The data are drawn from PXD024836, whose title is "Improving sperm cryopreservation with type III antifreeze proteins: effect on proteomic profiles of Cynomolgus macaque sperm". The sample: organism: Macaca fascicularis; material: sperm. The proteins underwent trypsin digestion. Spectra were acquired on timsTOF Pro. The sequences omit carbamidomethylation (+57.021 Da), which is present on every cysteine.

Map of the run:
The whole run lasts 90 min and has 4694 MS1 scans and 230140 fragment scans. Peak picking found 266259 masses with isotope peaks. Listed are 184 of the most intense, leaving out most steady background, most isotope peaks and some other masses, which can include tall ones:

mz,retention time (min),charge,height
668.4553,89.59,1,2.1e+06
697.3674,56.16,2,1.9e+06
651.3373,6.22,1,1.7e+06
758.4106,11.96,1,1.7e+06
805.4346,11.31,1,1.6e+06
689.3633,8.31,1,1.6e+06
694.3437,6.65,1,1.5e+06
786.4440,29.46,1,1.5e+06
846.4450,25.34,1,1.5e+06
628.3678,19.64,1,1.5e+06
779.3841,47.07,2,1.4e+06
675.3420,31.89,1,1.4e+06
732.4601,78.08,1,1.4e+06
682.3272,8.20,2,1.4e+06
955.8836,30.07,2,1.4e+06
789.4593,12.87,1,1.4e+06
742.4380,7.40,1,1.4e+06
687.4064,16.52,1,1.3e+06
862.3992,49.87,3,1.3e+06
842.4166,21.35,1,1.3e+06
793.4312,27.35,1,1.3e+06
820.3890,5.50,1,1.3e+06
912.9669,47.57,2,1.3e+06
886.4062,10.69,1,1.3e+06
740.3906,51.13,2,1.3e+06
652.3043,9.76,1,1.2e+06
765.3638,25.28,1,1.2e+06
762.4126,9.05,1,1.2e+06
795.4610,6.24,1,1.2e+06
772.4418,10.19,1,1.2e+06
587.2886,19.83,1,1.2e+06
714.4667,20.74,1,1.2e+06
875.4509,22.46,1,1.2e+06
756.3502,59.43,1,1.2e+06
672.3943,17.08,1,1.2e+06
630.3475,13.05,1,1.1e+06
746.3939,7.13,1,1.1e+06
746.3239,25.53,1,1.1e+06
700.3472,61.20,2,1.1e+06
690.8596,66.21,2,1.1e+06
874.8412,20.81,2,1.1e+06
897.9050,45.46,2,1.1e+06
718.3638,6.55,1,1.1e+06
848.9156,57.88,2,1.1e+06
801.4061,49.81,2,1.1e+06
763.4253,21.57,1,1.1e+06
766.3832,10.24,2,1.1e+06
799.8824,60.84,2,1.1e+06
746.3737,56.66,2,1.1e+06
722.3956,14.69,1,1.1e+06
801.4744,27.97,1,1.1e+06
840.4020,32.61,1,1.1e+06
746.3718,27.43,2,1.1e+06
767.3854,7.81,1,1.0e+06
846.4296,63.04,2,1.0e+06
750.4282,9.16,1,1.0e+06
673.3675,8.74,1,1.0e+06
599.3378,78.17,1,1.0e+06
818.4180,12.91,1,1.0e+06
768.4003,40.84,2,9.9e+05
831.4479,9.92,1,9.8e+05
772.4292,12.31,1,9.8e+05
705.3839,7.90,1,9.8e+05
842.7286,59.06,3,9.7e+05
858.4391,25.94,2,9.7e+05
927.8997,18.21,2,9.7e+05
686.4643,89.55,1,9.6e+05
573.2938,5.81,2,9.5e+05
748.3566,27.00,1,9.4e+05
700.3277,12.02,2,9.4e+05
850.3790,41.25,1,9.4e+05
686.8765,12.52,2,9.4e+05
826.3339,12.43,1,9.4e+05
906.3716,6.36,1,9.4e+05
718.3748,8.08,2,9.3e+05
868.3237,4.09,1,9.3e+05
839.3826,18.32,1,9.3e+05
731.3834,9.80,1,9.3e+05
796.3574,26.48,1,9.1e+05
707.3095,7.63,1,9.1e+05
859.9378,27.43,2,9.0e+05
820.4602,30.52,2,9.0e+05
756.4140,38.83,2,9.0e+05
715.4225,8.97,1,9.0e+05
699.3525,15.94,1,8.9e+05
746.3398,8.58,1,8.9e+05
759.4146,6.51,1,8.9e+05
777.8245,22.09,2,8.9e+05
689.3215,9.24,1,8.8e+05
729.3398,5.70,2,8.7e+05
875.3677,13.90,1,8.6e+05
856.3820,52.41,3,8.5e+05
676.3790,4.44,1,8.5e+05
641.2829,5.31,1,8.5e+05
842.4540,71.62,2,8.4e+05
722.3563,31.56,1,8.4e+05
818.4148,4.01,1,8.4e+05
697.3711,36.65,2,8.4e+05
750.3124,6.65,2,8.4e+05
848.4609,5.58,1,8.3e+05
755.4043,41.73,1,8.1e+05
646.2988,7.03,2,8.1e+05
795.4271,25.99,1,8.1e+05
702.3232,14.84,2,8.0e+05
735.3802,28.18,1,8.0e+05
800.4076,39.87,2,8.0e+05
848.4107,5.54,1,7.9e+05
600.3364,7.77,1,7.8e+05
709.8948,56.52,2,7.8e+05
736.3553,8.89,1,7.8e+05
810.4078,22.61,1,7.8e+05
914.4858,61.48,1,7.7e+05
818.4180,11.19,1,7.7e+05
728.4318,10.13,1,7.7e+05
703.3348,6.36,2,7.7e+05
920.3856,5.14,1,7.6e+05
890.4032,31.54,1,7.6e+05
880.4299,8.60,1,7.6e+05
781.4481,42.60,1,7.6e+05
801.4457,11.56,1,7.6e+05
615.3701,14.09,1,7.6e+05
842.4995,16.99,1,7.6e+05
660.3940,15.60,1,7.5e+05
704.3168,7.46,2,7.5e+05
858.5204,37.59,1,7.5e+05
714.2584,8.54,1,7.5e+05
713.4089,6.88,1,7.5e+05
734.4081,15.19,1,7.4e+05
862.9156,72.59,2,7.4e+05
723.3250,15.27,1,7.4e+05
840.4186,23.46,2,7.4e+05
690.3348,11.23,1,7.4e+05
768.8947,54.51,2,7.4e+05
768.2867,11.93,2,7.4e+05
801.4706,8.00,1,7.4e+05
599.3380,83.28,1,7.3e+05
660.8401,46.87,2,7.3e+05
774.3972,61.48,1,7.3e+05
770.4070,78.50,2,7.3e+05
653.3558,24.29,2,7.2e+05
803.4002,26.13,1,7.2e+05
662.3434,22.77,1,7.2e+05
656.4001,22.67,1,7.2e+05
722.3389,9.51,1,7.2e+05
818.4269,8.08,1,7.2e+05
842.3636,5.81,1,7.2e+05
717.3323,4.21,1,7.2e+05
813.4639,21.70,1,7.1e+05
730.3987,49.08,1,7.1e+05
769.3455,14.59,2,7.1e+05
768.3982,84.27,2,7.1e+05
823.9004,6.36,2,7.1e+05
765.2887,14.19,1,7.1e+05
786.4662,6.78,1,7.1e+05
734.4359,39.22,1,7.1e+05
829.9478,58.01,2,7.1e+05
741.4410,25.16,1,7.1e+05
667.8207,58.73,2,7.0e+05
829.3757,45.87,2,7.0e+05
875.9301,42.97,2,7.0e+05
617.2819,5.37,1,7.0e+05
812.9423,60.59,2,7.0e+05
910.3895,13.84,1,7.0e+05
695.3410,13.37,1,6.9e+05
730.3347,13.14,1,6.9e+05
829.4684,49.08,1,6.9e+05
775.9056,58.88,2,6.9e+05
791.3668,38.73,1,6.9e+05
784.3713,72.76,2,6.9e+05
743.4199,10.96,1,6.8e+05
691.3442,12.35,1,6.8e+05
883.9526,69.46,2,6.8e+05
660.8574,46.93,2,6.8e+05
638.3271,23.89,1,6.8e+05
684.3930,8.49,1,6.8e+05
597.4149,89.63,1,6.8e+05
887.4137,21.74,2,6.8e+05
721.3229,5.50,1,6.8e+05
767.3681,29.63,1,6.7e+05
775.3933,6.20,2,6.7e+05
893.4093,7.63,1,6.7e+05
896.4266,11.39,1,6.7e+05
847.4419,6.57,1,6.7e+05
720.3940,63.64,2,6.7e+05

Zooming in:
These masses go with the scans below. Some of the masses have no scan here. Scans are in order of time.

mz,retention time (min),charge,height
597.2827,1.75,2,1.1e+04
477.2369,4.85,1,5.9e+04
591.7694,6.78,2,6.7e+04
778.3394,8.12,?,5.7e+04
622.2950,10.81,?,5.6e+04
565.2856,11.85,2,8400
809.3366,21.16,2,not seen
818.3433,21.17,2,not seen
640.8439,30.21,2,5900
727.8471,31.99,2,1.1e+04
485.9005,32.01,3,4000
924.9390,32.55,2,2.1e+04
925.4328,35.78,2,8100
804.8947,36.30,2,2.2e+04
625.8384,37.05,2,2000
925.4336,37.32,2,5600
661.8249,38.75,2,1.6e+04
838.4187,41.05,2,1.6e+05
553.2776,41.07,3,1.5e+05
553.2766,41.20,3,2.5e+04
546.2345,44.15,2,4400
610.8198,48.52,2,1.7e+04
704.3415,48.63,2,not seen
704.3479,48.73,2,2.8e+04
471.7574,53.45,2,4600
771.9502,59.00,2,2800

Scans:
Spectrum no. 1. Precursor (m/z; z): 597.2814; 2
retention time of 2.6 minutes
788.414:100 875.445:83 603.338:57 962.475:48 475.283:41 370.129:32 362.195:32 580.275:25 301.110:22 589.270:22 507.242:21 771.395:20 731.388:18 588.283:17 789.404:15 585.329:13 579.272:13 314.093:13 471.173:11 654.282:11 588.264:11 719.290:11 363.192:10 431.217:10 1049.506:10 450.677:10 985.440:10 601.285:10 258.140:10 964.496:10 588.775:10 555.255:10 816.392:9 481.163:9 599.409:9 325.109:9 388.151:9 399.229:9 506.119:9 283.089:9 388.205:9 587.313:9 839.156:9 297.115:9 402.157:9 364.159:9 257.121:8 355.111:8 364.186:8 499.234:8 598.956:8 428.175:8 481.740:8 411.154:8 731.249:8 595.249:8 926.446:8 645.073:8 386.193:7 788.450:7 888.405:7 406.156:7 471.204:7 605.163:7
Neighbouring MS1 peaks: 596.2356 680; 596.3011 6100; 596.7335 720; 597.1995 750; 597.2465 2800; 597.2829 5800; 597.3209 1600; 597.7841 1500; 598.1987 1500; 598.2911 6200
Shortlist:
- SGSSSGQQISGAK, probability 0.99
Peak identities:
ion	m/z
int. QQ	257.121
y3-NH3	258.140
b4-H2O	301.110
y4	362.195
b5	406.156
y5	475.283
y10 2+	481.740
y6-H2O	585.329
p-H2O 2+	588.283
p-NH3 2+	588.775
y6	603.338
b8	719.290
y7	731.388
y8-NH3	771.395
y8	788.414
y9	875.445
y10	962.475
y11	1049.506

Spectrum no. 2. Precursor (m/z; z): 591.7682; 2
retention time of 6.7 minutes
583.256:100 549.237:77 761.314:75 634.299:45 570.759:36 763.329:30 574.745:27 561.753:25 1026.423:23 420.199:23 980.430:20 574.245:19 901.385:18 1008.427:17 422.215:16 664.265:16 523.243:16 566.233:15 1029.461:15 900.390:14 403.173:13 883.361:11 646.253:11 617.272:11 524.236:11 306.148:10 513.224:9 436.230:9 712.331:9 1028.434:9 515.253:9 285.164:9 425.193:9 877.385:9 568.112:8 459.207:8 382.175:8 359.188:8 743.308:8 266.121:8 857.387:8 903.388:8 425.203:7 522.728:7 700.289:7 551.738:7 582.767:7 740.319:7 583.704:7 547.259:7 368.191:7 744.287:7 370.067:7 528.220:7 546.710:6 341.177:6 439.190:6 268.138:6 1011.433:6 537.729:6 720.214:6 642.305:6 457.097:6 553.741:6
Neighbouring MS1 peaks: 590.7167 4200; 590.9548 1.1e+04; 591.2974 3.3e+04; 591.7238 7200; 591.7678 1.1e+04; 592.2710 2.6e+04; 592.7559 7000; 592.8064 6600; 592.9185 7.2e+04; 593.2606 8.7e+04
Shortlist:
- HQRPDENMR, probability 0.99
Peak identities:
ion	m/z
b2	266.121
int. QR	285.164
b6 2+	382.175
y3-NH3	403.173
y3	420.199
b3	422.215
b7 2+	439.190
y7 2+	459.207
y8 2+	523.243
y4	549.237
p-H2O 2+	582.767
p-NH3 2+	583.256
b5-NH3	617.272
b5	634.299
y5-H2O	646.253
y5	664.265
y6-H2O	743.308
y6-NH3	744.287
y6	761.314
b6	763.329
b7	877.385
y7-NH3	900.390
a8	980.430
b8	1008.427
y8-NH3	1028.434

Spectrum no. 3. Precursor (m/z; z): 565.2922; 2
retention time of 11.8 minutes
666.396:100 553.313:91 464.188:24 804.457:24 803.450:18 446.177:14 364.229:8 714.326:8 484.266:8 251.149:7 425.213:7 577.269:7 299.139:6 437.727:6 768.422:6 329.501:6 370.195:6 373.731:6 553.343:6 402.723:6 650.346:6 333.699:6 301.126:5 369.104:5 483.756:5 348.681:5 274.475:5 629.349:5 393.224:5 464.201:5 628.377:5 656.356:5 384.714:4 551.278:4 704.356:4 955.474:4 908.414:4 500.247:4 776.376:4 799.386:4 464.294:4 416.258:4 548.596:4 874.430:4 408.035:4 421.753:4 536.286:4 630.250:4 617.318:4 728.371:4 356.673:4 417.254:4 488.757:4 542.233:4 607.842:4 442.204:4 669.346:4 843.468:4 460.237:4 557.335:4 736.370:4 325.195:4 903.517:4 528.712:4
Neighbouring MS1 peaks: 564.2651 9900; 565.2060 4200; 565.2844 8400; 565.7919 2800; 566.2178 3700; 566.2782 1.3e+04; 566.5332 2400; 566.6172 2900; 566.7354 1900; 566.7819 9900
Shortlist:
- YYHLHLQR, probability 0.99
Peak identities:
ion	m/z
int. HL	251.149
a2	299.139
int. YH	301.126
y5 2+	333.699
int. LHL	364.229
y3	416.258
b3-H2O	446.177
b3	464.188
y7 2+	483.756
y4-NH3	536.286
y4	553.313
b4	577.269
y5	666.396
b5	714.326
y6	803.450
b7	955.474

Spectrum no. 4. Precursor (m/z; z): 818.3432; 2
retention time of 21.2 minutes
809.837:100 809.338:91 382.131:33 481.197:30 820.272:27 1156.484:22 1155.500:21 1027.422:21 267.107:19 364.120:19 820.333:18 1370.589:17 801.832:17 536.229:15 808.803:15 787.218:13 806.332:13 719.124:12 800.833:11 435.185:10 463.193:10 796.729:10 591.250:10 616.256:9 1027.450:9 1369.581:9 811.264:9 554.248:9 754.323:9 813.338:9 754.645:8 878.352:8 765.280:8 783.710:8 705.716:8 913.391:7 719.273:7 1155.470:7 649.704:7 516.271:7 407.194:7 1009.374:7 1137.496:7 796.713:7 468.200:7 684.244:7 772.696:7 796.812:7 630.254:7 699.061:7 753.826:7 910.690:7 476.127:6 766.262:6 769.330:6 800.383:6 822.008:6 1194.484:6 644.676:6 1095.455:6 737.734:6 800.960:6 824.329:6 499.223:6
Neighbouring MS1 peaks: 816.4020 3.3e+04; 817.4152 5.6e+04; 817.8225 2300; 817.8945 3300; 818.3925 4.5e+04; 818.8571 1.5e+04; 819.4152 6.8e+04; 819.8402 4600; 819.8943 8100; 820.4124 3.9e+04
Shortlist:
- EHDVQNTFEEMEK, probability 0.99
Peak identities:
ion	m/z
b2	267.107
b3-H2O	364.120
b3	382.131
y3	407.194
b4-H2O	463.193
b4	481.197
y4	536.229
b5-H2O	591.250
y12 2+	753.826
y12 2+ isotope	754.323
b7-H2O	806.332
p-H2O 2+	809.338
p-NH3 2+	809.837
y7	913.391
y8	1027.450
y9-H2O	1137.496
y9	1155.500
y11	1369.581

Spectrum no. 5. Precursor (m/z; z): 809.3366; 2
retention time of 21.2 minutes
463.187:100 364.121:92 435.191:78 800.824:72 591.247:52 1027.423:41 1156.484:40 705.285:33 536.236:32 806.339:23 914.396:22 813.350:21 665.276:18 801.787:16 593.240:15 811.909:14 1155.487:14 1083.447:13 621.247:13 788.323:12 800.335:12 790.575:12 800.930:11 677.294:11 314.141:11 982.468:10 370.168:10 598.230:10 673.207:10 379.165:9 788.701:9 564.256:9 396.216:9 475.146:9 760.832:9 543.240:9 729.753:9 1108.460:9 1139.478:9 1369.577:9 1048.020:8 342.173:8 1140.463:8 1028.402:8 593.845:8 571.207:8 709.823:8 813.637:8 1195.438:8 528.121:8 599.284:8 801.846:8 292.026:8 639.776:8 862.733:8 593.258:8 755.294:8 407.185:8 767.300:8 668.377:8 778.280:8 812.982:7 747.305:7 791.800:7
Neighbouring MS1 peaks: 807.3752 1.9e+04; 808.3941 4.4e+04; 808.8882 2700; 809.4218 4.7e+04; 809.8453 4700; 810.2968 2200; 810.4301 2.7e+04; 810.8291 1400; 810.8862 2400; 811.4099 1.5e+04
Relative to scan 4, the neutral mass is about 18.01 Da lighter. The peaks in common include scan 4's y3, y4, y9 and y11. Moved by the same mass: that scan's b3 to 364.121, b4 to 463.187.
Shortlist:
- [Glu->pyro-Glu]-EHDVQNTFEEMEK, probability 0.75
Peak identities:
ion	m/z
int. VQN	342.173
b3	364.121
y3	407.185
a4	435.191
b4	463.187
y4	536.236
b5	591.247
y5	665.276
a6	677.294
b6	705.285
b7-H2O	788.323
p-H2O 2+	800.335
p-NH3 2+	800.824
b7	806.339
y8	1027.423
y9	1155.487
y11	1369.577

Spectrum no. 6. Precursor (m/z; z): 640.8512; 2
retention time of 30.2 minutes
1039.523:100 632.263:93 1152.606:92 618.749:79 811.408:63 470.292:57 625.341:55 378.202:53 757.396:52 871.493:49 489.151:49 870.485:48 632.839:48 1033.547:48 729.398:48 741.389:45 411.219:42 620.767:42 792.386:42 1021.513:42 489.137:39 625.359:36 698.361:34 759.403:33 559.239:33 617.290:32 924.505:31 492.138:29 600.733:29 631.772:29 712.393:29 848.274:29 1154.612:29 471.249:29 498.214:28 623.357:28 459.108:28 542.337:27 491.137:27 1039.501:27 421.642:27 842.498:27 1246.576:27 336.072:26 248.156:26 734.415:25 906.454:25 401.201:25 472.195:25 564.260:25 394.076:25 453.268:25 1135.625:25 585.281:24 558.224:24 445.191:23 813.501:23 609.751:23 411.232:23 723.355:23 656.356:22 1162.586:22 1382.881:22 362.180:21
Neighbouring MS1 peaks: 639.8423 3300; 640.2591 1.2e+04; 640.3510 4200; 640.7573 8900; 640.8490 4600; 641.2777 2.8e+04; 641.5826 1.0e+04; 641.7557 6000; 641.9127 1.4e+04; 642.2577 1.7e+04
Shortlist:
- KLDLADTLYTK, probability 0.99
Peak identities:
ion	m/z
y2	248.156
y6-NH3 2+	362.180
int. LADT	401.201
y3	411.219
b4-NH3	453.268
b4	470.292
y5	625.359
b6	656.356
y6-NH3	723.355
b7	757.396
y7	811.408
b8	870.485
b8 isotope	871.493
y8	924.505
y9-H2O	1021.513
b9	1033.547
y9	1039.523
y10	1152.606

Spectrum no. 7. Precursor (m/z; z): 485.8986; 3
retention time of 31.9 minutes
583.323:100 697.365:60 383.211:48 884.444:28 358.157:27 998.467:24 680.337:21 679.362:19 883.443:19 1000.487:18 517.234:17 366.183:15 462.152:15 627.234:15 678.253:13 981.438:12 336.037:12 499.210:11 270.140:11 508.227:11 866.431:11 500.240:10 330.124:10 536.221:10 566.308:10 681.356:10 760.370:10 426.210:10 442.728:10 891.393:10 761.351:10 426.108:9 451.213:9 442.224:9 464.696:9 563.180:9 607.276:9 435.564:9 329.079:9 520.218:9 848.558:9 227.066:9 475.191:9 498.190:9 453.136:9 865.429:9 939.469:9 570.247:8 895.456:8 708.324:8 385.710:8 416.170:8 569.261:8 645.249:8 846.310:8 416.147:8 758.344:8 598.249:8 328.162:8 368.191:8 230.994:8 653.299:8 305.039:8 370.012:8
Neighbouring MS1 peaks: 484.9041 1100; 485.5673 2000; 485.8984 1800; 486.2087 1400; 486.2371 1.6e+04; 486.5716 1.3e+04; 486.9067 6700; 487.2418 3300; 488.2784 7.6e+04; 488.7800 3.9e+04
Shortlist:
- LEDVDWNSIAHR with an M+1 precursor, probability 0.85
Peak identities:
ion	m/z
int. DVD	330.124
b3	358.157
y3-NH3	366.183
y3	383.211
y7 2+	442.224
y7 2+ isotope	442.728
y5	583.323
y6-H2O	679.362
y6-NH3	680.337
y6	697.365
y7-H2O	865.429
y7-H2O isotope	866.431
y7	883.443
y7 isotope	884.444
y8-NH3	981.438
y8	998.467

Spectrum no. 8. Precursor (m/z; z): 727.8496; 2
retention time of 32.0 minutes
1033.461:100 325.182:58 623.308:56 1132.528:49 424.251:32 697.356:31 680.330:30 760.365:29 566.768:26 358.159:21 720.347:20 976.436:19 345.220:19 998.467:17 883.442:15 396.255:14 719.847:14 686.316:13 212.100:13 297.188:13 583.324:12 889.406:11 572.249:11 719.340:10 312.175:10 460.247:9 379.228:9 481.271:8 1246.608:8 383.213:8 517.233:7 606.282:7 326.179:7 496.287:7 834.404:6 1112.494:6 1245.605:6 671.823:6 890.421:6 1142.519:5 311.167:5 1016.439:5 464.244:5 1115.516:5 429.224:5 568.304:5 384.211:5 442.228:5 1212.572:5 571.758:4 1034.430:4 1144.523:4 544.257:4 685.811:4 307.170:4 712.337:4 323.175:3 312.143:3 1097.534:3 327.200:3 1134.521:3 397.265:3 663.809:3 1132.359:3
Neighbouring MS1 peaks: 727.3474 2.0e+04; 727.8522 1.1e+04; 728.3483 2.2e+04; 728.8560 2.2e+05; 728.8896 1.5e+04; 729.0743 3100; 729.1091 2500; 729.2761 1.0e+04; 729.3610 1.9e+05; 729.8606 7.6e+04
Shortlist:
- LEDVDWNSIAHR, probability 0.90
Peak identities:
ion	m/z
y2	312.175
b3	358.159
y3	383.213
y7 2+	442.228
y4	496.287
a5	544.257
b5	572.249
y5	583.324
y6-NH3	680.330
y6	697.356
p-NH3 2+	719.340
p-NH3 2+ isotope	719.847
p-NH3 2+ 2nd isotope	720.347
y7	883.442
y8	998.467
y9	1097.534
y10	1212.572

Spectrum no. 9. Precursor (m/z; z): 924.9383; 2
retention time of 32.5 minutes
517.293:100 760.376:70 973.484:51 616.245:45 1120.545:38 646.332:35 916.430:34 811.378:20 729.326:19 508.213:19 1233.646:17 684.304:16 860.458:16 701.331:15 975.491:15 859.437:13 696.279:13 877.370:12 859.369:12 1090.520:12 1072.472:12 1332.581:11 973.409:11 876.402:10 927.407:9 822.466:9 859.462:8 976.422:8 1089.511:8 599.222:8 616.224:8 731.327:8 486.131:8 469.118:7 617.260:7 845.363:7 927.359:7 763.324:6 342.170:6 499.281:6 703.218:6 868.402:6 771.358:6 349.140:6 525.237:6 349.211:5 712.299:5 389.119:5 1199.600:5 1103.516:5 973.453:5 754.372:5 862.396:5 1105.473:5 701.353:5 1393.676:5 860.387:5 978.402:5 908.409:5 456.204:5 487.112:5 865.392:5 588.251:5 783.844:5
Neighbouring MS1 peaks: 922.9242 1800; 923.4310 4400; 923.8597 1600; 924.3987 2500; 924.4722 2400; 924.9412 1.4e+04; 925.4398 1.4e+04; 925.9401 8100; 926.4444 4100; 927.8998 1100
Shortlist:
- INNNCIFNVNEPATTK, probability 0.99
Peak identities:
ion	m/z
b3	342.170
y3	349.211
int. NNC	389.119
y5-H2O	499.281
y5	517.293
a5	588.251
b5-NH3	599.222
b5	616.245
y6	646.332
a6	701.331
b6-NH3	712.299
b6	729.326
y13 2+	754.372
y7	760.376
y14 2+	811.378
b7-NH3	859.369
y8	859.462
y15 2+	868.402
b7	876.402
p-NH3 2+	916.430
b8-NH3	973.409
y9	973.484
b9-NH3	1072.472
b9	1089.511
y10-NH3	1103.516
y10	1120.545
y11	1233.646
b11	1332.581
y12	1393.676

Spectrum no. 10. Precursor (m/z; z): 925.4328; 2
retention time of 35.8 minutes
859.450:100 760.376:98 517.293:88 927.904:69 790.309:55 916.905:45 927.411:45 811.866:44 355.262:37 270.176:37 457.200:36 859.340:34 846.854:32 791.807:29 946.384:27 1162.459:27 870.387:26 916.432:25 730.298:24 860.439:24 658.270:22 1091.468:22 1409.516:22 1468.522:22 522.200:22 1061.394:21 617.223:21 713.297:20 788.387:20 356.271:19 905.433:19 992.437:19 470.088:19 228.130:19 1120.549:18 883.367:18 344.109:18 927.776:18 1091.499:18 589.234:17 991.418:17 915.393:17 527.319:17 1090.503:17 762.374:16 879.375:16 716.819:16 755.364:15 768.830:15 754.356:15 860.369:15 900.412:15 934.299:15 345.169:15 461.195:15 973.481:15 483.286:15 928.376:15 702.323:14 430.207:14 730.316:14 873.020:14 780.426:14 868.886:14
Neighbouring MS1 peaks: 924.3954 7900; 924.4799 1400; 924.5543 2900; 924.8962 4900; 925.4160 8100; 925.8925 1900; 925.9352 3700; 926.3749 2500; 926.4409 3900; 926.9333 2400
Relative to scan 9, the neutral mass is about 0.99 Da heavier. Shared peaks include scan 9's y5, y7, y8, y9 and y10. Moved by the same mass, divided by the ion's charge: scan 9's b5 to 617.223, b6 to 730.316, y14 2+ to 811.866, y15 2+ to 868.886.
Shortlist:
- INNN[Deamidated]CIFNVNEPATTK, probability 0.60
- INN[Deamidated]NCIFNVNEPATTK, probability 0.35
These differ only in where the modification sits.
Peak identities, assuming the first:
ion	m/z
b2	228.130
b4	457.200
y5	517.293
a5	589.234
b5	617.223
b6	730.316
y7	760.376
y14 2+	811.866
y8	859.450
y15-NH3 2+	860.369
y15 2+	868.886
p-H2O 2+	916.432
p-NH3 2+	916.905
y9	973.481
b8	991.418
y10	1120.549

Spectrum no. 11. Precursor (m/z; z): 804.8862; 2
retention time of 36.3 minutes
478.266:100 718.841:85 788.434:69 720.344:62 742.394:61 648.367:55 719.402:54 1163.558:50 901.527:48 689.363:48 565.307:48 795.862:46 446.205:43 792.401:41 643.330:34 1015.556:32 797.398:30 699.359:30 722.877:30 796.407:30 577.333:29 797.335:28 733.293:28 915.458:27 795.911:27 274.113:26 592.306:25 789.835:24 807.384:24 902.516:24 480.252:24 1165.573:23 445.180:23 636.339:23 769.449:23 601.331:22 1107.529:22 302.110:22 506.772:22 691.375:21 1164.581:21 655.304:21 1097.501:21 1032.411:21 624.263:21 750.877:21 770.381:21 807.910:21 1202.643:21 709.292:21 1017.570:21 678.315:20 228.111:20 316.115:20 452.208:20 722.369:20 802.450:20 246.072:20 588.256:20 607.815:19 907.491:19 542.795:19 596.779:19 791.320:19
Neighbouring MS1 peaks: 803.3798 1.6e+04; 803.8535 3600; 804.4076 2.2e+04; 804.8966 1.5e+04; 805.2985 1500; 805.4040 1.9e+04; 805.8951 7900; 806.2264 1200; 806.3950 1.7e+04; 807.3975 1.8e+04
Shortlist: unidentified

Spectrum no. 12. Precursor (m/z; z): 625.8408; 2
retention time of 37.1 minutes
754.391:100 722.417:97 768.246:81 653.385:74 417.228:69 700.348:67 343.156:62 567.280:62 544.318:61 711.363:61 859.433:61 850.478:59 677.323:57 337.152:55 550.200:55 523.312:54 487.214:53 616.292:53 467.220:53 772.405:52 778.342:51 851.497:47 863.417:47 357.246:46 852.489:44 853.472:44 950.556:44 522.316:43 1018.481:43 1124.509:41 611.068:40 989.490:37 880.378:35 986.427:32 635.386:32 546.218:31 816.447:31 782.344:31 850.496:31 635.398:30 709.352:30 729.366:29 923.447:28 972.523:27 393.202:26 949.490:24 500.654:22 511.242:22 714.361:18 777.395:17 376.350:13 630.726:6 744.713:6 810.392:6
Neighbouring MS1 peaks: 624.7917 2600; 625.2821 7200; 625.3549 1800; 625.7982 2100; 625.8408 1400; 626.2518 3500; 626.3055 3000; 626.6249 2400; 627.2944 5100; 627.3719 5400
Shortlist:
- SVDVQSILPHR, probability 0.45
Peak identities:
ion	m/z
y7-NH3 2+	417.228
b5-H2O	511.242
y4	522.316
b6	616.292
y5	635.398
b7-H2O	711.363
y6	722.417
b7	729.366
y7	850.496

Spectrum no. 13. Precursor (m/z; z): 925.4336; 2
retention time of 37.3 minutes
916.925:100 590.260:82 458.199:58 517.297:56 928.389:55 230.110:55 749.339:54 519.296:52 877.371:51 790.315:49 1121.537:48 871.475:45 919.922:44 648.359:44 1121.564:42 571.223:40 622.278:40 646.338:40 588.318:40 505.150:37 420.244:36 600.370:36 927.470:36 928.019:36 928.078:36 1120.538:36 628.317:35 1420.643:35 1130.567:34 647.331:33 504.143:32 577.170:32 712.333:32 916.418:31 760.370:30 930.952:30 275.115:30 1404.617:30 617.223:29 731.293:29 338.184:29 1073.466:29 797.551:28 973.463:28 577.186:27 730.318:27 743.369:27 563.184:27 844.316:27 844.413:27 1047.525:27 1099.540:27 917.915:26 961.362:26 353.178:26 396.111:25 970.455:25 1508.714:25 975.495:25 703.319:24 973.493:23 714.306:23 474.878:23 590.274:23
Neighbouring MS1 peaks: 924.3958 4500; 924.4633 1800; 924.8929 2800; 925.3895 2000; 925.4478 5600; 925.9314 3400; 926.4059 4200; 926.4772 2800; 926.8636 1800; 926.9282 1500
Compared with scan 9, the neutral mass is about 0.99 Da heavier. The peaks in common include that scan's y5, y6 and y9. Moved by the same mass: scan 9's b6 to 730.318.
Shortlist:
- INNN[Deamidated]CIFNVNEPATTK, probability 0.50
- IN[Deamidated]NNCIFNVNEPATTK, probability 0.25
- INN[Deamidated]NCIFNVNEPATTK, probability 0.15
These differ only in where the modification sits.
Peak identities, assuming the first:
ion	m/z
y4	420.244
y5	517.297
y6	646.338
b6	730.318
p-NH3 2+	916.925
y9	973.493
b9-NH3	1073.466
y13	1508.714

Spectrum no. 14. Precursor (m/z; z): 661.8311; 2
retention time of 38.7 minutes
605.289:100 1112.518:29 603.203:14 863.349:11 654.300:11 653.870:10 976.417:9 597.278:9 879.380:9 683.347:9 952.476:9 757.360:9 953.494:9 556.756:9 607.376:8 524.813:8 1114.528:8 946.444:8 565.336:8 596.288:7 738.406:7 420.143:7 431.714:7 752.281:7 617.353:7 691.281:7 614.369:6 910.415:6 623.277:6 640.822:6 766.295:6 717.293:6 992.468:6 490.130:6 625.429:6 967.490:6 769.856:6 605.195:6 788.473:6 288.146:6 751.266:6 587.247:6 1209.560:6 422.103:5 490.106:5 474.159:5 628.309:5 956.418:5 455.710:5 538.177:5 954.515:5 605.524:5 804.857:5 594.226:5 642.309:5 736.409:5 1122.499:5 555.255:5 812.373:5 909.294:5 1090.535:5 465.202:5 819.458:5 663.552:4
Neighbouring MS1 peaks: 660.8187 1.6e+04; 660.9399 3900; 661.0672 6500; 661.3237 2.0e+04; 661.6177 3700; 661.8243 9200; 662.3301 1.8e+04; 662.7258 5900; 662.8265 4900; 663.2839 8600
Shortlist:
- IPCSEEFLLSK, probability 0.99
Peak identities:
ion	m/z
int. PCSE	474.159
y9 2+	556.756
b5	587.247
y10-H2O 2+	596.288
int. PCSEE	603.203
y10 2+	605.289
y5	607.376
y6	736.409
b7	863.349
y8	952.476
y9	1112.518
y10	1209.560

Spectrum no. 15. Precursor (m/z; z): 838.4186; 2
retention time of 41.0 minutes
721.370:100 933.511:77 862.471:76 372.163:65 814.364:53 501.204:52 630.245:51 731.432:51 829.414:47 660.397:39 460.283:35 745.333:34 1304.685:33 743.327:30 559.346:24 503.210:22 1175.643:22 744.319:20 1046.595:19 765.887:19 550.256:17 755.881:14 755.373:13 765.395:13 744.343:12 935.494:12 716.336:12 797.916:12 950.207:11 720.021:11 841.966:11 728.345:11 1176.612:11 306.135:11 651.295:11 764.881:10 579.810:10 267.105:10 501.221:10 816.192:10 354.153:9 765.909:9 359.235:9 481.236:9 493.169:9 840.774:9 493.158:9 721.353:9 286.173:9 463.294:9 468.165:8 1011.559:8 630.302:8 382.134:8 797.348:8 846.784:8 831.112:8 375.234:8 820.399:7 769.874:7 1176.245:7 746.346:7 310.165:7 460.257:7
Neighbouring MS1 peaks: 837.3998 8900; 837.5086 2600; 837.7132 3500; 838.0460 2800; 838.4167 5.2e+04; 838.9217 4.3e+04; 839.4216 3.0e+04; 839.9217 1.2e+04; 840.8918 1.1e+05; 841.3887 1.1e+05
Shortlist:
- FSHEEIAMATVTALR, probability 0.99
Peak identities:
ion	m/z
int. HE	267.105
int. TAL	286.173
b3-H2O	354.153
y3	359.235
b3	372.163
y4	460.283
b4	501.204
y5	559.346
y11-NH3 2+	579.810
b5	630.245
y6	660.397
y13 2+	721.370
y7	731.432
b6	743.327
y14-H2O 2+	755.881
y14 2+	764.881
b7	814.364
p-H2O 2+	829.414
y8	862.471
y9	933.511
y10	1046.595
y11	1175.643
y12	1304.685

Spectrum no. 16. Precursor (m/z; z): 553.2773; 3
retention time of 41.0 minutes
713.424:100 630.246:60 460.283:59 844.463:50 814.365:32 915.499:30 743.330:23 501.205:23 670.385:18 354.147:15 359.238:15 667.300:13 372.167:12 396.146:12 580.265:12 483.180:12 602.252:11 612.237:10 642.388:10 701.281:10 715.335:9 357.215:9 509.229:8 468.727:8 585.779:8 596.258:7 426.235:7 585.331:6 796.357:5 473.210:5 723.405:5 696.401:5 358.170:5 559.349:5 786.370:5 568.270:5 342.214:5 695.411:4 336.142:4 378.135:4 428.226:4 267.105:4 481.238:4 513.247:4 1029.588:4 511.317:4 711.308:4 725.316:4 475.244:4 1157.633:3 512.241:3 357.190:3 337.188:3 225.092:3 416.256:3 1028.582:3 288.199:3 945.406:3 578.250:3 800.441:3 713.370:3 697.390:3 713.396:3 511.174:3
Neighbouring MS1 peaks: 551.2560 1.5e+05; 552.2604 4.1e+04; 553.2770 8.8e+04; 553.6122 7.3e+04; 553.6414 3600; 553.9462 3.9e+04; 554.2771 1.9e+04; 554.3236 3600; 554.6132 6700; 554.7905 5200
Shortlist: not identified

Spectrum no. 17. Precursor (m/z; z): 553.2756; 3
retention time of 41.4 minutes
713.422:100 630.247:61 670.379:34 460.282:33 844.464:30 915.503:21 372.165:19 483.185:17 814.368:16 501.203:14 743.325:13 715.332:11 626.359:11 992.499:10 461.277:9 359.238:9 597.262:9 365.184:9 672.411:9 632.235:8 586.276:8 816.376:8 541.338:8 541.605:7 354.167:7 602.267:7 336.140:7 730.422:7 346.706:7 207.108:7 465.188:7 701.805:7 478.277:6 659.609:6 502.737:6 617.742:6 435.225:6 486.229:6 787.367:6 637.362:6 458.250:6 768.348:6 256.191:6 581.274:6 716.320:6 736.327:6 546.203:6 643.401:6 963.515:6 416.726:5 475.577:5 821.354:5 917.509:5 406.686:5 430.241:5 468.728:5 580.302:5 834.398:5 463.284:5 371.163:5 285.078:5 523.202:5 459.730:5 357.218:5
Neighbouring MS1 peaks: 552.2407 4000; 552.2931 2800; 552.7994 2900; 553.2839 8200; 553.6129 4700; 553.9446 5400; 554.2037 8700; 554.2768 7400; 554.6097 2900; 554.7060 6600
Compared with scan 15, the neutral mass is about 18.02 Da lighter. The peaks in common include scan 15's b3, b4, b5, b6, b7, y3 and y4. Moved by the same mass: that scan's y7 to 713.422, y8 to 844.464, y9 to 915.503.
Shortlist:
- FSHEEIAMAT[Dehydrated]VTALR, probability 0.70
- FSHEEIAMATVT[Dehydrated]ALR, probability 0.10
These differ only in where the modification sits.
Peak identities, assuming the first:
ion	m/z
a2	207.108
y7 2+	357.218
y3	359.238
b3	372.165
y9 2+	458.250
y4	460.282
b4	501.203
y5-H2O	541.338
b5	630.247
y7	713.422
a6	715.332
b6	743.325
b7	814.368
y8	844.464
y9	915.503

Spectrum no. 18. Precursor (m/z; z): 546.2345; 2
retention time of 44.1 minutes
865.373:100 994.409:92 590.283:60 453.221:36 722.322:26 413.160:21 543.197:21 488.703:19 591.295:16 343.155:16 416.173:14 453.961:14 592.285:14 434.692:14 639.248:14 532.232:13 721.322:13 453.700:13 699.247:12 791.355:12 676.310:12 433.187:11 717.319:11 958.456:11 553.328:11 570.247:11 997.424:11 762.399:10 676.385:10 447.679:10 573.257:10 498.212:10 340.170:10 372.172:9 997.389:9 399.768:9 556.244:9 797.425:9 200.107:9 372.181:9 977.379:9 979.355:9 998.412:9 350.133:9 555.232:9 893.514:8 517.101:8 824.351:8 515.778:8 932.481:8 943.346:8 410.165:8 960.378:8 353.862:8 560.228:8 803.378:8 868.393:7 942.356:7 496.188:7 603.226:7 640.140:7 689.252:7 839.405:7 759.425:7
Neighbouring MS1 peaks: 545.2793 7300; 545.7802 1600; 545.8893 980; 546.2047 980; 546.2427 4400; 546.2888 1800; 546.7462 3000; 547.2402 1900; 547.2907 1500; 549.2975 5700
Shortlist:
- PEGSMHFMR, probability 0.99
Peak identities:
ion	m/z
int. MHF	416.173
y7 2+	433.187
y3	453.221
y8-H2O 2+	488.703
y4-NH3	573.257
y4	590.283
b6	639.248
y5	721.322
y7	865.373
y8-NH3	977.379
y8	994.409

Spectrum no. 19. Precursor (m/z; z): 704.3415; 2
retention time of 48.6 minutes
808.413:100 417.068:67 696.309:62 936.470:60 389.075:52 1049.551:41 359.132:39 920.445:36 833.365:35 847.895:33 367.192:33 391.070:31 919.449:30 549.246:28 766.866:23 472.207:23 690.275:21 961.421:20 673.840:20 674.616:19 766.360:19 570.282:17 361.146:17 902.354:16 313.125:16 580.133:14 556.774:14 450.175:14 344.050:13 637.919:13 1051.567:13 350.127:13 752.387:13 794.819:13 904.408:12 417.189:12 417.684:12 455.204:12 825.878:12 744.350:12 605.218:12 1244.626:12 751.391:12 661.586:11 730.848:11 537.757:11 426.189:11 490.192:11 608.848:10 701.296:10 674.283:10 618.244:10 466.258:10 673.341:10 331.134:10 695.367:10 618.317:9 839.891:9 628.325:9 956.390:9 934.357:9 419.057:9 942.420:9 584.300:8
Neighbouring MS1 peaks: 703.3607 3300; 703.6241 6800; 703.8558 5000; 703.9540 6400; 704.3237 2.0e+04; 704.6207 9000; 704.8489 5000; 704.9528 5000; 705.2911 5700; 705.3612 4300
Shortlist:
- N[Deamidated]GWIQGGDIVYGK, probability 0.98
Peak identities:
ion	m/z
a3	331.134
b3	359.132
y3	367.192
y4	466.258
y11 2+	618.317
b7-H2O	696.309
y7	751.391
y8	808.413
y9-NH3	919.449
y9	936.470
b9	942.420
y10	1049.551

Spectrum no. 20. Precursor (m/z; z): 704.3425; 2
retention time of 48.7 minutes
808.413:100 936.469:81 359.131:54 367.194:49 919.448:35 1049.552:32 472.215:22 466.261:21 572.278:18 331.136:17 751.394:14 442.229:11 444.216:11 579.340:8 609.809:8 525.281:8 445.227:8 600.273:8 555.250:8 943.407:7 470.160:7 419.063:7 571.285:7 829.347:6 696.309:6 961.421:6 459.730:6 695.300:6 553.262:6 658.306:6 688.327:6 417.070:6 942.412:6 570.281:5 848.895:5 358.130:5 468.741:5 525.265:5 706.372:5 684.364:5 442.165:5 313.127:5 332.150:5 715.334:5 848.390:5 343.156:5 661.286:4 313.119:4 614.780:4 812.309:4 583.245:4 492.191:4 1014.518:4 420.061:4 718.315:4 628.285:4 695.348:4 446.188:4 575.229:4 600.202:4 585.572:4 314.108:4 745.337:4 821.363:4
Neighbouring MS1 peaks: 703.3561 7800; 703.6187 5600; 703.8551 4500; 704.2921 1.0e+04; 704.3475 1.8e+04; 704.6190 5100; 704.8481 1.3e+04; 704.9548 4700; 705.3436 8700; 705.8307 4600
The same precursor as scan 19 and at about the same time. The peaks in common include scan 19's b3, y3, y4, y7, y8, y9 and y10.
Shortlist:
- N[Deamidated]GWIQGGDIVYGK, probability 0.95
Peak identities:
ion	m/z
a3	331.136
int. GGDI	343.156
int. QGGD	358.130
b3	359.131
y3	367.194
y9-H2O 2+	459.730
y4	466.261
y9 2+	468.741
b4	472.215
y10 2+	525.281
a5	572.278
y5	579.340
b5-NH3	583.245
b5	600.273
y11-NH3 2+	609.809
b7-H2O	696.309
y7	751.394
y8	808.413
b8-NH3	812.309
b8	829.347
y9-NH3	919.448
y9	936.469
y10	1049.552

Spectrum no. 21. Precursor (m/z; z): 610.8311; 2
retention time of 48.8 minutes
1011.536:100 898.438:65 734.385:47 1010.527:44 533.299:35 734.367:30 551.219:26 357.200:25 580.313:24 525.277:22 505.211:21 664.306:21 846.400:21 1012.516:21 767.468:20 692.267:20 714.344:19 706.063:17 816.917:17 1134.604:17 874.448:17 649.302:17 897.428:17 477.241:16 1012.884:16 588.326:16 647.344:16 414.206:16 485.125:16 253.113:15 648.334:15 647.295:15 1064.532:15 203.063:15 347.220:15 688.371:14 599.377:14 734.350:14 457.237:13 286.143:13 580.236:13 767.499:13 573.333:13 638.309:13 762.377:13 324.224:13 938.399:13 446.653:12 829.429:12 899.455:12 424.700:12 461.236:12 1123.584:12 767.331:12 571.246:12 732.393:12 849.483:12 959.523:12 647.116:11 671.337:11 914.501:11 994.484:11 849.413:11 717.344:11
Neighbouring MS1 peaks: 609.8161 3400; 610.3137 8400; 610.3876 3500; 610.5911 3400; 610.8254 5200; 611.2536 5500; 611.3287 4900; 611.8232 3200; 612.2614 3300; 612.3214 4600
Shortlist:
- PILYSNWLSK, probability 0.99
Peak identities:
ion	m/z
b3	324.224
y4	533.299
y5	647.344
b6-NH3	671.337
b6	688.371
y6-NH3	717.344
y6	734.385
b7	874.448
y8	1010.527

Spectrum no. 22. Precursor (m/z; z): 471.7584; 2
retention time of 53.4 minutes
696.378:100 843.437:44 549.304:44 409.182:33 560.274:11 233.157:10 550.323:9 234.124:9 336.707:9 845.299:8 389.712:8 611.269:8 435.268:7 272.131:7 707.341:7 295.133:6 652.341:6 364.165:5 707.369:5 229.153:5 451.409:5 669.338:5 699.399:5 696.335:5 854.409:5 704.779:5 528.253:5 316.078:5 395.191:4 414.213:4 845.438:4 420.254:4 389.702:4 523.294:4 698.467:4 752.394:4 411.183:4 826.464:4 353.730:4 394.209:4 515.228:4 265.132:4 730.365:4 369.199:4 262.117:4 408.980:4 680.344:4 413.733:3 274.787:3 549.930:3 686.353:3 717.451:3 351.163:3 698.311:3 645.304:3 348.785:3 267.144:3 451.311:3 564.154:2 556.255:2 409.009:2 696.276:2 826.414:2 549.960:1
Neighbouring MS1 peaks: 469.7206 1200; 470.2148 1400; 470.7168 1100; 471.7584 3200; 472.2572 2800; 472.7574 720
Shortlist:
- VFFNFIR, probability 0.90
Peak identities:
ion	m/z
int. FN-CO	234.124
int. FN	262.117
b3	394.209
int. FFN	409.182
y3	435.268
y4	549.304
y5	696.378
y6-NH3	826.414
y6	843.437

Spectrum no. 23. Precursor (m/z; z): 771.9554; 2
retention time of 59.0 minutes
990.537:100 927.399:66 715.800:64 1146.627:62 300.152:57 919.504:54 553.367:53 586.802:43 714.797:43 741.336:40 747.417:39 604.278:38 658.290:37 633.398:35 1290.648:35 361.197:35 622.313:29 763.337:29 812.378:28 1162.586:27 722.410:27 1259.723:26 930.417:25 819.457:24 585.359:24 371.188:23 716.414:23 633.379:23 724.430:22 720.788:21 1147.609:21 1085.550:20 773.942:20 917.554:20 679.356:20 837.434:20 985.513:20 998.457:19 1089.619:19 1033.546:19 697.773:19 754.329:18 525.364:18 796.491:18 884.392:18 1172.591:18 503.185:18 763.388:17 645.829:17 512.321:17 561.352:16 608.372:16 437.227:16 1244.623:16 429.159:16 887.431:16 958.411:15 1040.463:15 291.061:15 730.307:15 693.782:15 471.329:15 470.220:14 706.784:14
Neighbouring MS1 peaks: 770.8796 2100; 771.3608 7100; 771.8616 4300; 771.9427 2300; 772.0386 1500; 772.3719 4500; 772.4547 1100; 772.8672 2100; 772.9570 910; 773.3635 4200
Shortlist:
- VALIGVATAADTLVTK, probability 0.99
Peak identities:
ion	m/z
b6	553.367
y5	561.352
y15 2+	722.410
y7	747.417
b9	796.491
y9	919.504
y10	990.537
y11	1089.619
y12	1146.627
y13	1259.723

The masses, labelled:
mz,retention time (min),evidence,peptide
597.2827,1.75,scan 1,SGSSSGQQISGAK
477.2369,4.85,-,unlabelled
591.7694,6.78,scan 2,HQRPDENMR
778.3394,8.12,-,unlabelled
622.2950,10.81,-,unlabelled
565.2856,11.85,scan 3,YYHLHLQR
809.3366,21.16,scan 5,[Glu->pyro-Glu]-EHDVQNTFEEMEK (uncertain)
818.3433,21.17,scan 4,EHDVQNTFEEMEK
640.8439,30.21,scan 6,KLDLADTLYTK
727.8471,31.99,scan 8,LEDVDWNSIAHR
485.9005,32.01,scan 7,LEDVDWNSIAHR with an M+1 precursor
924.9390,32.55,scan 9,INNNCIFNVNEPATTK
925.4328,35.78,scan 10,INNN[Deamidated]CIFNVNEPATTK (site uncertain)
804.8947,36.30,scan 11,unlabelled
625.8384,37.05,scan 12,SVDVQSILPHR (only a guess)
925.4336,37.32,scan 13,INNN[Deamidated]CIFNVNEPATTK (site uncertain)
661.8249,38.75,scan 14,IPCSEEFLLSK
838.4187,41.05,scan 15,FSHEEIAMATVTALR
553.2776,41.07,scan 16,unlabelled
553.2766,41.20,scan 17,FSHEEIAMAT[Dehydrated]VTALR (uncertain)
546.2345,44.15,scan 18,PEGSMHFMR
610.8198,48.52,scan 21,PILYSNWLSK
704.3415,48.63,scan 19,N[Deamidated]GWIQGGDIVYGK
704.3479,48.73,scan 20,N[Deamidated]GWIQGGDIVYGK
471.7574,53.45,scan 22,VFFNFIR
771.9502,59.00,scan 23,VALIGVATAADTLVTK